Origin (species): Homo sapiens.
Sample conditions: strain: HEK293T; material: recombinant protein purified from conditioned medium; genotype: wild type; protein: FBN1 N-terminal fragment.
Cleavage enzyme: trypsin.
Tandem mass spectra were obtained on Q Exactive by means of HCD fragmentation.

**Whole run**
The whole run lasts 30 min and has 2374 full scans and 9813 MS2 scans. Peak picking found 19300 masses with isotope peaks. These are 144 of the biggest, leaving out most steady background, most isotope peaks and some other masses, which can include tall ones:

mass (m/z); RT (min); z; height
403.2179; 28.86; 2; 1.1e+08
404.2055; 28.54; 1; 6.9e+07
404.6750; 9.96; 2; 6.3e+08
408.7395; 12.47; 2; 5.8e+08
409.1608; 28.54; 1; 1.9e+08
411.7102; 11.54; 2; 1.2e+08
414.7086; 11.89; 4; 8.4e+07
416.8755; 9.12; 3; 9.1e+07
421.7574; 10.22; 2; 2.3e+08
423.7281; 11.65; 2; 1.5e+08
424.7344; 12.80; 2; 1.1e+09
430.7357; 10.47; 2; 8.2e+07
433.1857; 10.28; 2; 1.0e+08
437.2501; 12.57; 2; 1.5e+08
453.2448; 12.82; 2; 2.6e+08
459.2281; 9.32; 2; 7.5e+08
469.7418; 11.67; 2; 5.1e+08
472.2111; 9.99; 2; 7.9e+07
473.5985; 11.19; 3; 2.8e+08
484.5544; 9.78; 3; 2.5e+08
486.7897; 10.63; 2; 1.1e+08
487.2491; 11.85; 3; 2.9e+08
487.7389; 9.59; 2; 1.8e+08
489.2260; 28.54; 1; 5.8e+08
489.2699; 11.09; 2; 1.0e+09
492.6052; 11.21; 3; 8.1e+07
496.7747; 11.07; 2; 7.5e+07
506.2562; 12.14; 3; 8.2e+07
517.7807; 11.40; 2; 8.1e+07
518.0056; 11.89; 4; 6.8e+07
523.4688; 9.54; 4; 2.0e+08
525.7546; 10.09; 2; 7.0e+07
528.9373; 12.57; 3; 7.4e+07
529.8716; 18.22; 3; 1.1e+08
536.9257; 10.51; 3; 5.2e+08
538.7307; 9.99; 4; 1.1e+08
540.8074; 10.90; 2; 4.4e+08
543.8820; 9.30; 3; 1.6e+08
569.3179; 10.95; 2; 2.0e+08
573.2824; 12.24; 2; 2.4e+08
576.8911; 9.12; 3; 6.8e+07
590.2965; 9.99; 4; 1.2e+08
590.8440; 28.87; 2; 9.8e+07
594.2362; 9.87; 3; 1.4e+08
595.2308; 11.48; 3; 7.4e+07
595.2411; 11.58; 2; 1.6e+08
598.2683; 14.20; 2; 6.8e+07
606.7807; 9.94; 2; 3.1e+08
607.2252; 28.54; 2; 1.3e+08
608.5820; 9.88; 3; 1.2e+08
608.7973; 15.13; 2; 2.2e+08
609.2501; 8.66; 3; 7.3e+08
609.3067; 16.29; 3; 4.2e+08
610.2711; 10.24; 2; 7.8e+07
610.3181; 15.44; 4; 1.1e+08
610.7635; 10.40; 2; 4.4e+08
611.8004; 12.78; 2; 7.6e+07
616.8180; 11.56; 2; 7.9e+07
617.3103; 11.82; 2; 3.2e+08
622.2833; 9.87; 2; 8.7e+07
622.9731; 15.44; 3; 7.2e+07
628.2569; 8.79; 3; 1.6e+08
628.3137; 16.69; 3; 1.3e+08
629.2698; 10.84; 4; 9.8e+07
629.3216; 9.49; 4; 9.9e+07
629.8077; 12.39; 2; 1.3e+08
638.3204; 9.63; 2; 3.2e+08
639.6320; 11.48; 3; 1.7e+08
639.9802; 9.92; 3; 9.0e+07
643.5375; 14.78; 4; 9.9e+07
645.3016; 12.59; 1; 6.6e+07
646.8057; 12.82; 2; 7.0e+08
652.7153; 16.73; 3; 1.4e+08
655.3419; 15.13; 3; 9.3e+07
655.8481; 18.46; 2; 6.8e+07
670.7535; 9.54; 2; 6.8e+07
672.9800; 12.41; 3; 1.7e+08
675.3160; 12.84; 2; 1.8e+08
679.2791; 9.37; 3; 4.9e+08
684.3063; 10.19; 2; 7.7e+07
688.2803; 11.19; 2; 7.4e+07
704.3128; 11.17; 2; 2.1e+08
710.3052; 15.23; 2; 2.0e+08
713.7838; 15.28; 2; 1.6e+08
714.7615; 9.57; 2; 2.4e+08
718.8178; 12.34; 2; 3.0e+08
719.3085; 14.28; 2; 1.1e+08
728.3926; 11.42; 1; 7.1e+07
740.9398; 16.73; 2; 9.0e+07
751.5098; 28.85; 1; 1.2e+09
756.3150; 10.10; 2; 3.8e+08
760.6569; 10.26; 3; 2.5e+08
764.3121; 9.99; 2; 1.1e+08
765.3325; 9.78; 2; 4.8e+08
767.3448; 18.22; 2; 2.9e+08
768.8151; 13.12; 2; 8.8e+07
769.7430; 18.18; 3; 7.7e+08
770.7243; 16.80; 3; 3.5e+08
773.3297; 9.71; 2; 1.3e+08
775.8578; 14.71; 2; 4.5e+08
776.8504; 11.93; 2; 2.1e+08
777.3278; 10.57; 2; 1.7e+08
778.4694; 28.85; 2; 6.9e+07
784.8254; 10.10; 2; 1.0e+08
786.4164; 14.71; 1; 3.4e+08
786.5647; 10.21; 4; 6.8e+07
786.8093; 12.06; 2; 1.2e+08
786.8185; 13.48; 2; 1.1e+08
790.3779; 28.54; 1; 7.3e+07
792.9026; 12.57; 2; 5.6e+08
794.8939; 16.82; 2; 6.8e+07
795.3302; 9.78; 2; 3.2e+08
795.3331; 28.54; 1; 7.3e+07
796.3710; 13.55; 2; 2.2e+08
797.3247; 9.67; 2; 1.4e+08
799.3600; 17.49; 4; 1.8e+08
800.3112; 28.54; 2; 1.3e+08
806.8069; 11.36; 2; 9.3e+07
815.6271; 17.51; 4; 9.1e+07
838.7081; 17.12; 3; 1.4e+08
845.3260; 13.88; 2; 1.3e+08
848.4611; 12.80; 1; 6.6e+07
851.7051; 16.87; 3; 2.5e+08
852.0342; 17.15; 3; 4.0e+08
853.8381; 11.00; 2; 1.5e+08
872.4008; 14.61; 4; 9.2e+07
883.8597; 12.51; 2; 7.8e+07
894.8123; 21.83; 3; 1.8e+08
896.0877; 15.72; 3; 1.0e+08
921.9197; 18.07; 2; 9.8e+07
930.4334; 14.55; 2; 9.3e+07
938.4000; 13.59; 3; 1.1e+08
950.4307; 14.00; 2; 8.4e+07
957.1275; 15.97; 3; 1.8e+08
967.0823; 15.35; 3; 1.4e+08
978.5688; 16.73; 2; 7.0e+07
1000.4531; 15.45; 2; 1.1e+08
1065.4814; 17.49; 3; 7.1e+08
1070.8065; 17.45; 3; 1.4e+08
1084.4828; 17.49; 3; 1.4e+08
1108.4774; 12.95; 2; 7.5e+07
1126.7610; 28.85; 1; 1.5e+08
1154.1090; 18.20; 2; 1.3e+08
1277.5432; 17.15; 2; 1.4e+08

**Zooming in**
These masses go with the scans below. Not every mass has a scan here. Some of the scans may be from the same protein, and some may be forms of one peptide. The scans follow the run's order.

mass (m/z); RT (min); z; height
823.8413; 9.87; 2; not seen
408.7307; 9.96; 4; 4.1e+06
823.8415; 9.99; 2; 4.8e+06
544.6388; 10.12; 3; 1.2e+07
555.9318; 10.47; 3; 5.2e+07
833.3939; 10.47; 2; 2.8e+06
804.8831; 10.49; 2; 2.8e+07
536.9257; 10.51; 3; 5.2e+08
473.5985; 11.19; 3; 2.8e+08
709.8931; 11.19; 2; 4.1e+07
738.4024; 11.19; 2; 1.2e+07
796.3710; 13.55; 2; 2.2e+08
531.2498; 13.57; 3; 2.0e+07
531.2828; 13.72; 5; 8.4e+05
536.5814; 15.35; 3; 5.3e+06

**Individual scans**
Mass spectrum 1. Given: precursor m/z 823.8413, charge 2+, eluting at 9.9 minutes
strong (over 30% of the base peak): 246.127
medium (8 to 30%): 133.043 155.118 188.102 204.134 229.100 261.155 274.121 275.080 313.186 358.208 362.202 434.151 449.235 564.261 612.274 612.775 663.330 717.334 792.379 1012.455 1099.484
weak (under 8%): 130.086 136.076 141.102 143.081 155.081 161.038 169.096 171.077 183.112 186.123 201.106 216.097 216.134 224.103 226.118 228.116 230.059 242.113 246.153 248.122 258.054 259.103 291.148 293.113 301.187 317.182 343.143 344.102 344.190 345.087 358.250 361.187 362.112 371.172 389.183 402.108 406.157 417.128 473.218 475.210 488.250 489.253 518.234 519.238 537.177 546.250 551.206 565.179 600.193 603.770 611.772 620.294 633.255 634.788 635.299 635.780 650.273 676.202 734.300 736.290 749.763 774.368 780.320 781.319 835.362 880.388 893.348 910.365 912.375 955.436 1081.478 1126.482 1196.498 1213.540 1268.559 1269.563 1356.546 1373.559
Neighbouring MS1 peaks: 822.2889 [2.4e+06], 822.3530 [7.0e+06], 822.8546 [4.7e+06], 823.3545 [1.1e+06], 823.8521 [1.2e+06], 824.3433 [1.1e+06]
Proposed peptide: unassigned

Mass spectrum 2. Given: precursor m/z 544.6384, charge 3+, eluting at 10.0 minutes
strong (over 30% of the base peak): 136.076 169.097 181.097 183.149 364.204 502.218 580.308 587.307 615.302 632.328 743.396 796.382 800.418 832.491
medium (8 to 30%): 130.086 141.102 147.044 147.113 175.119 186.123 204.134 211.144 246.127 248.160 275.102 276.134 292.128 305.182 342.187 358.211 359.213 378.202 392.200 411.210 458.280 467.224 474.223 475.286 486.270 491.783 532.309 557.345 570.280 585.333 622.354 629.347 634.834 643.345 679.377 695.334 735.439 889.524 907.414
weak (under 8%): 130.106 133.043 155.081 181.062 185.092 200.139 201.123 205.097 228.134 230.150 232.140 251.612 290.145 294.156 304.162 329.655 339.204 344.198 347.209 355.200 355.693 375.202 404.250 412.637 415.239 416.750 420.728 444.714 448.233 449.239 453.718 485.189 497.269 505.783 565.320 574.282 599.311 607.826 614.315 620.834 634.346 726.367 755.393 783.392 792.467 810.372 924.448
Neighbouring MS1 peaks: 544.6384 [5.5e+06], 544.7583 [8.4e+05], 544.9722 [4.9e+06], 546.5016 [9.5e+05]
Proposed peptide: RGQC(cam)IK(cam)PLFGAVTK (90%)
Source protein: Fibrillin-1 (FBN1, P35555)
Assigned peaks:
587.31 a5
615.30 b5
502.22 b4
832.49 y8
800.42 b6
743.40 b13++
622.35 y6
486.27 PLFGA internal
130.09 y1-NH3
248.16 y2
147.11 y1
359.21 y7-H2O++
474.22 a4
475.29 y5
342.19 b3
276.13 FGA internal
735.44 y7
392.20 b6-NH3++
358.21 PLF internal
643.35 b11++
634.83 b11-NH3++
599.31 b10-NH3++
230.15 y2-H2O
201.12 y4-NH3++
133.04 C(cam) immonium
607.83 b10++
505.78 b8++
783.39 b6-NH3
375.20 FGAV internal
416.75 y8++
251.61 b4++
485.19 b4-NH3
449.24 b7++
497.27 b8-NH3++
228.13 GAV internal

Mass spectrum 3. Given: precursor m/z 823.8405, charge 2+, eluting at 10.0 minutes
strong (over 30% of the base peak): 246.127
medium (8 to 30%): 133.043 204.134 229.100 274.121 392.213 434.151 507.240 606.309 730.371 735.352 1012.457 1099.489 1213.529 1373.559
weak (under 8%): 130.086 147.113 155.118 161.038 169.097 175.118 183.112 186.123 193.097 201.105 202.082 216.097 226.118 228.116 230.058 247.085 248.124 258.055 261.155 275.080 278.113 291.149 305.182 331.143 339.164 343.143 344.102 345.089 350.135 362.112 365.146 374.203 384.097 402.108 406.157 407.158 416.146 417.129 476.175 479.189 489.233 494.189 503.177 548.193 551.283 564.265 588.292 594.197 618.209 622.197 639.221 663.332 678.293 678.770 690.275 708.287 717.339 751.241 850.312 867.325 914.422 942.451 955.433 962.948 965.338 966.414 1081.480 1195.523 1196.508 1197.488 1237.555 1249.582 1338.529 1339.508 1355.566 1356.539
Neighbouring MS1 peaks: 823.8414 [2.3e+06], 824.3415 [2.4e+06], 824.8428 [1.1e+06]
Proposed peptide: unidentified

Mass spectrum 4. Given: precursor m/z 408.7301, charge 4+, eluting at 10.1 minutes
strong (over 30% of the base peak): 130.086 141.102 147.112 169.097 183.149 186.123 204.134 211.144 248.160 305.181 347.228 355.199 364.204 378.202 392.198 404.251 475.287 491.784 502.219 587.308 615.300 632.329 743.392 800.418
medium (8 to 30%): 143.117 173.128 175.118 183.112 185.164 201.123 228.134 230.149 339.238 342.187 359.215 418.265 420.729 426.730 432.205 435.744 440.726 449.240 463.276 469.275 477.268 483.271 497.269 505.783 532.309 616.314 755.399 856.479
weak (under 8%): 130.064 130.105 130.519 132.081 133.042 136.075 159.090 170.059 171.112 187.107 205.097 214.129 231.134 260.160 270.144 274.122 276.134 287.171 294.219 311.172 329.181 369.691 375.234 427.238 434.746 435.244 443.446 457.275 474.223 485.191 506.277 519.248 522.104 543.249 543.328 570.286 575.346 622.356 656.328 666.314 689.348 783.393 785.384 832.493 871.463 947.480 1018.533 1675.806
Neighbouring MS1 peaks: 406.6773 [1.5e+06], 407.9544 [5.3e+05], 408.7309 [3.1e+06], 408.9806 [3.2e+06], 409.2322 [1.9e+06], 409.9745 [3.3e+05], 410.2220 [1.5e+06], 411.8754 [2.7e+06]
Same neutral mass as scan 2, at another charge and at about the same time. Shared peaks include scan 2's b6, b7++, b8++, y1, y2, y5, y6 and y8.
Proposed peptide: RGQC(cam)IK(cam)PLFGAVTK (90%)
Source protein: Fibrillin-1 (FBN1, P35555)
Assigned peaks:
248.16 y2
475.29 y5
615.30 b5
800.42 b6
587.31 a5
347.23 y3
147.11 y1
130.09 y1-NH3
392.20 b6-NH3++
502.22 b4
201.12 y4-NH3++
230.15 y2-H2O
505.78 b8++
497.27 b8-NH3++
342.19 b3
359.22 y7-H2O++
440.73 b7-NH3++
449.24 b7++
228.13 GAV internal
418.27 y4
622.36 y6
329.18 GAVT internal
133.04 C(cam) immonium
214.13 b2
832.49 y8
474.22 a4
783.39 b6-NH3
276.13 FGA internal
457.28 y5-H2O
231.13 y2-NH3
543.33 K(cam)PLF internal
485.19 b4-NH3

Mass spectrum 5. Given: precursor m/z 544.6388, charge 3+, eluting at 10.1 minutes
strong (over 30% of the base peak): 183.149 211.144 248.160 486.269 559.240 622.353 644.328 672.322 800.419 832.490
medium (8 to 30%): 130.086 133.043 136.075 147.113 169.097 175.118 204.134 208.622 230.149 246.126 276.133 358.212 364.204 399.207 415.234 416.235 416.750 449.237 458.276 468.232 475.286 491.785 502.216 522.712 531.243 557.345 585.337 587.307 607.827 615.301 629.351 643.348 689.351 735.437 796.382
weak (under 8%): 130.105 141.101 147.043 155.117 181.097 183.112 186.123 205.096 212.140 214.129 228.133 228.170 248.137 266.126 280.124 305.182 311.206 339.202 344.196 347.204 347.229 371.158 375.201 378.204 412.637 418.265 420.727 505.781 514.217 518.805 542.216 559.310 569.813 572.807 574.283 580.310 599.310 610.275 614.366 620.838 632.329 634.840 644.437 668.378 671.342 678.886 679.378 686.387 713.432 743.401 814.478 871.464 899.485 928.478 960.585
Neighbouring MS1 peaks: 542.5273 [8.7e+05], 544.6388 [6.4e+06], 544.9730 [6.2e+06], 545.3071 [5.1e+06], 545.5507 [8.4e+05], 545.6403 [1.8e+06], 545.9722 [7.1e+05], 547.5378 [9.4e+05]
The same precursor as scan 2 and at about the same time. A modification may sit on another residue here, which would move the fragments between the two sites. Shared peaks include scan 2's b13++, y1, y2, y5, y6, y7, y8 and y8++.
Proposed peptide: (cam)-RGQC(cam)IKPLFGAVTK (75%); anything else (25%)
Source protein: Fibrillin-1 (FBN1, P35555), if the peptide is right
Assigned peaks:
644.33 a5
832.49 y8
672.32 b5
559.24 b4
800.42 b6
622.35 y6
183.15 PL-CO internal
248.16 y2
486.27 PLFGA internal
211.14 PL internal
147.11 y1
585.34 PLFGAV internal
130.09 y1-NH3
399.21 b3
475.29 y5
735.44 y7
276.13 FGA internal
230.15 y2-H2O
531.24 a4
643.35 b11++
449.24 b7++
133.04 C(cam) immonium
358.21 PLF internal
607.83 b10++
416.75 y8++
415.23 PLFG internal
347.23 y3
814.48 y8-H2O
205.10 FG internal
743.40 b13++
505.78 b8++
960.59 y9
280.12 b4++
542.22 b4-NH3
418.27 y4
214.13 b1
599.31 b10-NH3++
228.13 GAV internal
375.20 FGAV internal

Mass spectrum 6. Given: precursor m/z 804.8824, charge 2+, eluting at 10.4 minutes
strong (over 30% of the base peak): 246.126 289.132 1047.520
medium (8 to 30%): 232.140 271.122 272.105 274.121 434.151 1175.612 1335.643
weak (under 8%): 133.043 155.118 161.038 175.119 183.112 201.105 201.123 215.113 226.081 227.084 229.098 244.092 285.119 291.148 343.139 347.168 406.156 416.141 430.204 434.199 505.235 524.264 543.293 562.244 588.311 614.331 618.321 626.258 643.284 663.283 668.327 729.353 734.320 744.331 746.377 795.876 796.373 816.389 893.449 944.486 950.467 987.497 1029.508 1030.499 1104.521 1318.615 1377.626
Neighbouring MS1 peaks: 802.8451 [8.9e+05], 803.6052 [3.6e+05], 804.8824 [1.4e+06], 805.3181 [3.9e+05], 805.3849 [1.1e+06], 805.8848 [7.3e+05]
Proposed peptide: C(cam)IC(cam)KPGFQLASDGR (99%)
Source protein: Fibrillin-1 (FBN1, P35555)
Assigned peaks:
1047.52 y10
246.13 a2
289.13 C(cam)K internal
232.14 y2
274.12 b2
434.15 b3
1335.64 y12
1175.61 y11
133.04 a1
950.47 y9
588.31 y11++
505.24 y5
746.38 y7
1030.50 y10-NH3
618.32 y6
1029.51 y10-H2O
796.37 parent-NH3++
524.26 y10++
668.33 y12++
406.16 a3
1377.63 b12
893.45 y8
430.20 PGFQ internal
543.29 PGFQL internal
175.12 y1
1318.62 y12-NH3
434.20 y4
1104.52 b9
795.88 parent-H2O++
614.33 PGFQLA internal
729.35 y7-NH3
562.24 b4
347.17 y3
416.14 b3-H2O
215.11 y2-NH3

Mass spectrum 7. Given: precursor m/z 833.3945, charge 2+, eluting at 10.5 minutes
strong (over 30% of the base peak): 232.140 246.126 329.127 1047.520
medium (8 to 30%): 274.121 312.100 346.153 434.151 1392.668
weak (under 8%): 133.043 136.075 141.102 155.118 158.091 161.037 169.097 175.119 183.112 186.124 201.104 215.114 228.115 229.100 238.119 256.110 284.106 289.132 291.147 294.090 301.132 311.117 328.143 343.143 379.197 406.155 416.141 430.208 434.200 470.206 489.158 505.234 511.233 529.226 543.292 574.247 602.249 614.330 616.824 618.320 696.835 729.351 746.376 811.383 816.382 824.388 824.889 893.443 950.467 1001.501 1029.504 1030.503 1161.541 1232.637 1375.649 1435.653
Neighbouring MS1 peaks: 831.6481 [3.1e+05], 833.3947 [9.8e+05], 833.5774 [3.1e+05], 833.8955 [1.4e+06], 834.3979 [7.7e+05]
Against scan 6, this peptide measures about 57.02 Da heavier. Shared peaks include that scan's y2, y4, y5, y6, y7, y8, y9 and y10. Moved by the same mass, divided by the ion's charge: scan 6's b9 to 1161.54, y11 to 1232.64, y11++ to 616.82, y12 to 1392.67, y12++ to 696.84.
Proposed peptide: C(cam)IC(cam)K(cam)PGFQLASDGR (90%)
Source protein: Fibrillin-1 (FBN1, P35555)
Assigned peaks:
1047.52 y10
246.13 a2
232.14 y2
274.12 b2
346.15 C(cam)K(cam) internal
434.15 b3
1392.67 y12
950.47 y9
133.04 a1
1232.64 y11
1030.50 y10-NH3
505.23 y5
618.32 y6
746.38 y7
893.44 y8
1029.50 y10-H2O
616.82 y11++
434.20 y4
430.21 PGFQ internal
824.89 parent-NH3++
215.11 y2-NH3
696.84 y12++
406.16 a3
1161.54 b9
175.12 y1
158.09 y1-NH3
543.29 PGFQL internal
256.11 b2-H2O
1375.65 y12-NH3
729.35 y7-NH3
614.33 PGFQLA internal
416.14 b3-H2O
824.39 parent-H2O++

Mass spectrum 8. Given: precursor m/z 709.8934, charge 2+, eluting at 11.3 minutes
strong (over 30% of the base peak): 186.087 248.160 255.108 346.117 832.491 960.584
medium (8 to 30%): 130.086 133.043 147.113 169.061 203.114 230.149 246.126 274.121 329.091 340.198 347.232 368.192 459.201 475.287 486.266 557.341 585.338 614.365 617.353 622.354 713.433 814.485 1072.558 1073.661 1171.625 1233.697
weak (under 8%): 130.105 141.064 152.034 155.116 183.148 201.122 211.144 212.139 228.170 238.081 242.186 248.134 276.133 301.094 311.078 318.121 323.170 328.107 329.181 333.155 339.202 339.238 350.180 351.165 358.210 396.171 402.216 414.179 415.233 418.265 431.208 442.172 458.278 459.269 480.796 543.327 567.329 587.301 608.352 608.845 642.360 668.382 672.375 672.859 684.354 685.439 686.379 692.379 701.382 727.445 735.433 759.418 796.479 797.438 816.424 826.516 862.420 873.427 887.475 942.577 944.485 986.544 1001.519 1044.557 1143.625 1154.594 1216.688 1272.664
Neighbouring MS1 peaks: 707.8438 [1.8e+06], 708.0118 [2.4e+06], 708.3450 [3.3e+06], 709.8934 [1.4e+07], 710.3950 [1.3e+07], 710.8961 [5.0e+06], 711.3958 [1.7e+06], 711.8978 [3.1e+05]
Relative to scan 4, this peptide measures about 213.12 Da lighter. Shared peaks include that scan's y1, y2, y3, y4, y5, y6 and y8. Moved by the same mass: that scan's b6 to 587.30 (b5 here).
Proposed peptide: GQC(cam)IKPLFGAVTK (99%)
Source protein: Fibrillin-1 (FBN1, P35555)
Assigned peaks:
832.49 y8
346.12 b3
248.16 y2
960.58 y9
186.09 b2
246.13 C(cam)I-CO internal
133.04 C(cam) immonium
585.34 PLFGAV internal
147.11 y1
169.06 b2-NH3
1072.56 b10
1233.70 y11
622.35 y6
617.35 y11++
329.09 b3-NH3
230.15 y2-H2O
130.09 y1-NH3
274.12 C(cam)I internal
1073.66 y10
814.49 y8-H2O
475.29 y5
1171.63 b11
459.20 b4
347.23 y3
942.58 y9-H2O
358.21 PLF internal
735.43 y7
211.14 PL internal
431.21 a4
183.15 PL-CO internal
415.23 PLFG internal
418.27 y4
1001.52 b9
318.12 a3
701.38 parent-NH3++
797.44 b7
201.12 VT internal
442.17 b4-NH3
276.13 FGA internal
402.22 C(cam)IK internal
480.80 y9++
242.19 IK internal
1272.66 b12
1143.63 a11
1154.59 b11-NH3
329.18 GAVT internal
608.85 y11-NH3++
684.35 b6
1044.56 a10
608.35 y11-H2O++
328.11 b3-H2O
672.38 y12-H2O++
587.30 b5
339.24 IKP internal

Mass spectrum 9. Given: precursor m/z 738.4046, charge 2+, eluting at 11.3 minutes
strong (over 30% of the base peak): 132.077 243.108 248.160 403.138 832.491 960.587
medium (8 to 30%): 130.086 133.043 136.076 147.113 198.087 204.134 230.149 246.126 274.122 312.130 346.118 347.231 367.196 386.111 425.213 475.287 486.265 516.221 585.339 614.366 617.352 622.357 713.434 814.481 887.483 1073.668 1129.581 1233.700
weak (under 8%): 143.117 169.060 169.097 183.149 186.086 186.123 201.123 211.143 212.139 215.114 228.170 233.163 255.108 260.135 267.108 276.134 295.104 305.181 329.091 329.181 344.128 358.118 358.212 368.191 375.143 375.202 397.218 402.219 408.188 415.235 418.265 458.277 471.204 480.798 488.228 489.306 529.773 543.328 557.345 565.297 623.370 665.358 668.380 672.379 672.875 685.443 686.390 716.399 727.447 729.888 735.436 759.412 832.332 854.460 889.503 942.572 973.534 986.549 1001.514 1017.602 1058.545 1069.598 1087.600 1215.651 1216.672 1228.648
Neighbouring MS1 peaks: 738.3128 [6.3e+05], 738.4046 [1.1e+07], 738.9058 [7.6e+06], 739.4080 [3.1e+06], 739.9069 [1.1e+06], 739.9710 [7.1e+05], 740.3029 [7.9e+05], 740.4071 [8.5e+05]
Relative to scan 8, the neutral mass is about 57.02 Da heavier. The peaks in common include scan 8's y6, y7, y8, y9, y9++, y10, y11 and y11++. Shifted by that mass: scan 8's b2 to 243.11, b3 to 403.14, b4 to 516.22, b7 to 854.46, b9 to 1058.55.
Proposed peptide: (cam)-GQC(cam)IKPLFGAVTK (70%); anything else (30%)
Source protein: Fibrillin-1 (FBN1, P35555), if the peptide is right
Assigned peaks:
832.49 y8
243.11 b2
403.14 b3
248.16 y2
960.59 y9
1233.70 y11
147.11 y1
585.34 PLFGAV internal
246.13 C(cam)I-CO internal
622.36 y6
130.09 y1-NH3
475.29 y5
1073.67 y10
230.15 y2-H2O
133.04 C(cam) immonium
814.48 y8-H2O
1129.58 b10
617.35 y11++
516.22 b4
347.23 y3
274.12 C(cam)I internal
386.11 b3-NH3
672.88 y12-NH3++
1228.65 b11
529.77 b9++
375.14 a3
735.44 y7
488.23 a4
565.30 b10++
211.14 PL internal
729.89 parent-NH3++
215.11 a2
358.21 PLF internal
201.12 VT internal
942.57 y9-H2O
418.27 y4
1058.55 b9
276.13 FGA internal
672.38 y12-H2O++
375.20 FGAV internal
183.15 PL-CO internal
415.24 PLFG internal
480.80 y9++
1216.67 y11-NH3
854.46 b7
329.18 GAVT internal
402.22 C(cam)IK internal
665.36 b12++
1001.51 b8
973.53 a8

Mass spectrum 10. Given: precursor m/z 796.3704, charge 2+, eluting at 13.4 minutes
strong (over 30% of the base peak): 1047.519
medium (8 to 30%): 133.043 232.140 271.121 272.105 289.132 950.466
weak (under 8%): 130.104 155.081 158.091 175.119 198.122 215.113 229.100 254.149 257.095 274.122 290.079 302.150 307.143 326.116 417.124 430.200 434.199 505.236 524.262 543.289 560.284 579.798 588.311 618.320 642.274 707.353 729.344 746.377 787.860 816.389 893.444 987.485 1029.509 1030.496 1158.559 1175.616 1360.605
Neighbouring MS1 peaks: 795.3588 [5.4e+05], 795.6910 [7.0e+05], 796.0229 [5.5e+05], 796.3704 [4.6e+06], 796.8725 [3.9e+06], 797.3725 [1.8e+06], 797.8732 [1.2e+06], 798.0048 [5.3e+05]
Proposed peptide: none found

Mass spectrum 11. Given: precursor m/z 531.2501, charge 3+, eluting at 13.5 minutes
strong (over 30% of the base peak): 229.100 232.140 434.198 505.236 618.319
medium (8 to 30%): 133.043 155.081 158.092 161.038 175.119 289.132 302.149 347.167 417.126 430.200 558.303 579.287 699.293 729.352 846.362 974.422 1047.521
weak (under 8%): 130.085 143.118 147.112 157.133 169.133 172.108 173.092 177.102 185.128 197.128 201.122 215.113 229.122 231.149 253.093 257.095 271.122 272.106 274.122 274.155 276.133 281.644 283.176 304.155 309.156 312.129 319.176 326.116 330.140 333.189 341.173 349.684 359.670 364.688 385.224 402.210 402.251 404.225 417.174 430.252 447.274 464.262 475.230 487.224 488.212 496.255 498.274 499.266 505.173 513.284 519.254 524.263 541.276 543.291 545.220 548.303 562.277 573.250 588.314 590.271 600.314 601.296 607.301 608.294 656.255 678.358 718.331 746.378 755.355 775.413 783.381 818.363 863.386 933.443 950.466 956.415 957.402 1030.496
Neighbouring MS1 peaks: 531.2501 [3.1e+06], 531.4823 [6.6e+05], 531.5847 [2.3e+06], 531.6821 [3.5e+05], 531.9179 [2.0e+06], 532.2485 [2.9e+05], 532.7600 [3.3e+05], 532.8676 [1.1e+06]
Proposed peptide: no peptide assigned

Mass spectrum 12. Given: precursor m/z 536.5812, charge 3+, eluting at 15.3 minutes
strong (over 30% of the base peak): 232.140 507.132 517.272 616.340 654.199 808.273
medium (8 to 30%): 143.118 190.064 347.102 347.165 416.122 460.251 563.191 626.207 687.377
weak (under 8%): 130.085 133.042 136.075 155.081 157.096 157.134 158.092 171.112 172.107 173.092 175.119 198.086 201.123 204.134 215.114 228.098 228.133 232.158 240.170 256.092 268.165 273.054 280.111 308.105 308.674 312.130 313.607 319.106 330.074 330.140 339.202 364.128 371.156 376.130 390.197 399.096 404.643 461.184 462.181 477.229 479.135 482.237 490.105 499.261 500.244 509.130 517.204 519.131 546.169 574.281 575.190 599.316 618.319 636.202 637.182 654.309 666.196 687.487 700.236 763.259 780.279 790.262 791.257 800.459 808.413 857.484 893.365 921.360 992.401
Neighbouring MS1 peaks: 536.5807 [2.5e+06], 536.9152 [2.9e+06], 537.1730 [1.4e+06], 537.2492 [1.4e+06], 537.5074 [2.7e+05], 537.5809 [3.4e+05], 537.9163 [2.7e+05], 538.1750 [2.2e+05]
Proposed peptide: (cam)-C(cam)EC(cam)FPGLAVGLDGR (75%); anything else (25%)
Source protein: Fibrillin-1 (FBN1, P35555), if the peptide is right
Assigned peaks:
517.27 y5
232.14 y2
616.34 y6
654.20 b4
507.13 b3
808.27 b6
687.38 y7
347.10 b2
143.12 GL-CO internal
460.25 y4
626.21 a4
190.06 a1
347.17 y3
158.09 y1-NH3
175.12 y1
462.18 C(cam)FPG internal
319.11 a2
215.11 y2-NH3
330.14 y3-NH3
500.24 y5-NH3
171.11 GL internal
479.14 a3
155.08 PG internal
268.17 PGL internal
857.48 y9
280.11 C(cam)F-CO internal
800.46 y8
133.04 C(cam) immonium
921.36 b7
893.37 a7
308.67 y6++
157.10 VG internal
790.26 b6-H2O
339.20 PGLA internal
599.32 y6-NH3
780.28 a6
228.13 AVG internal
308.11 C(cam)F internal
499.26 y5-H2O
992.40 b8

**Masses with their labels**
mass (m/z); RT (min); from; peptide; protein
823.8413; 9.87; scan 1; no label; -
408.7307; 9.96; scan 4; RGQC(cam)IK(cam)PLFGAVTK; FBN1
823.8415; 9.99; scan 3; no label; -
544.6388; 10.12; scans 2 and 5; RGQC(cam)IK(cam)PLFGAVTK; FBN1
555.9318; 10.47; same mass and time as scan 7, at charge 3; C(cam)IC(cam)K(cam)PGFQLASDGR; FBN1
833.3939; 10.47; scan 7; C(cam)IC(cam)K(cam)PGFQLASDGR; FBN1
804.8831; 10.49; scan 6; C(cam)IC(cam)KPGFQLASDGR; FBN1
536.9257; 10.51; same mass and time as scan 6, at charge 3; C(cam)IC(cam)KPGFQLASDGR; FBN1
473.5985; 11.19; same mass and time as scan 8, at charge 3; GQC(cam)IKPLFGAVTK; FBN1
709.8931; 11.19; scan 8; GQC(cam)IKPLFGAVTK; FBN1
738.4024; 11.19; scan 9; (cam)-GQC(cam)IKPLFGAVTK (uncertain); FBN1, if the peptide is right
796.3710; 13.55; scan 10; no label; -
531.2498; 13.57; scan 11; no label; -
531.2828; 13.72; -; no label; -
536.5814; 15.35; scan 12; (cam)-C(cam)EC(cam)FPGLAVGLDGR (uncertain); FBN1, if the peptide is right

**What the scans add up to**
- Scans 2, 4, 6, 7 and 8: 3 peptides of Fibrillin-1 (FBN1, P35555). These scans cover residues 596-609 and 667-680 of its 2871 residues. Scans 5, 9 and 12 may belong here too.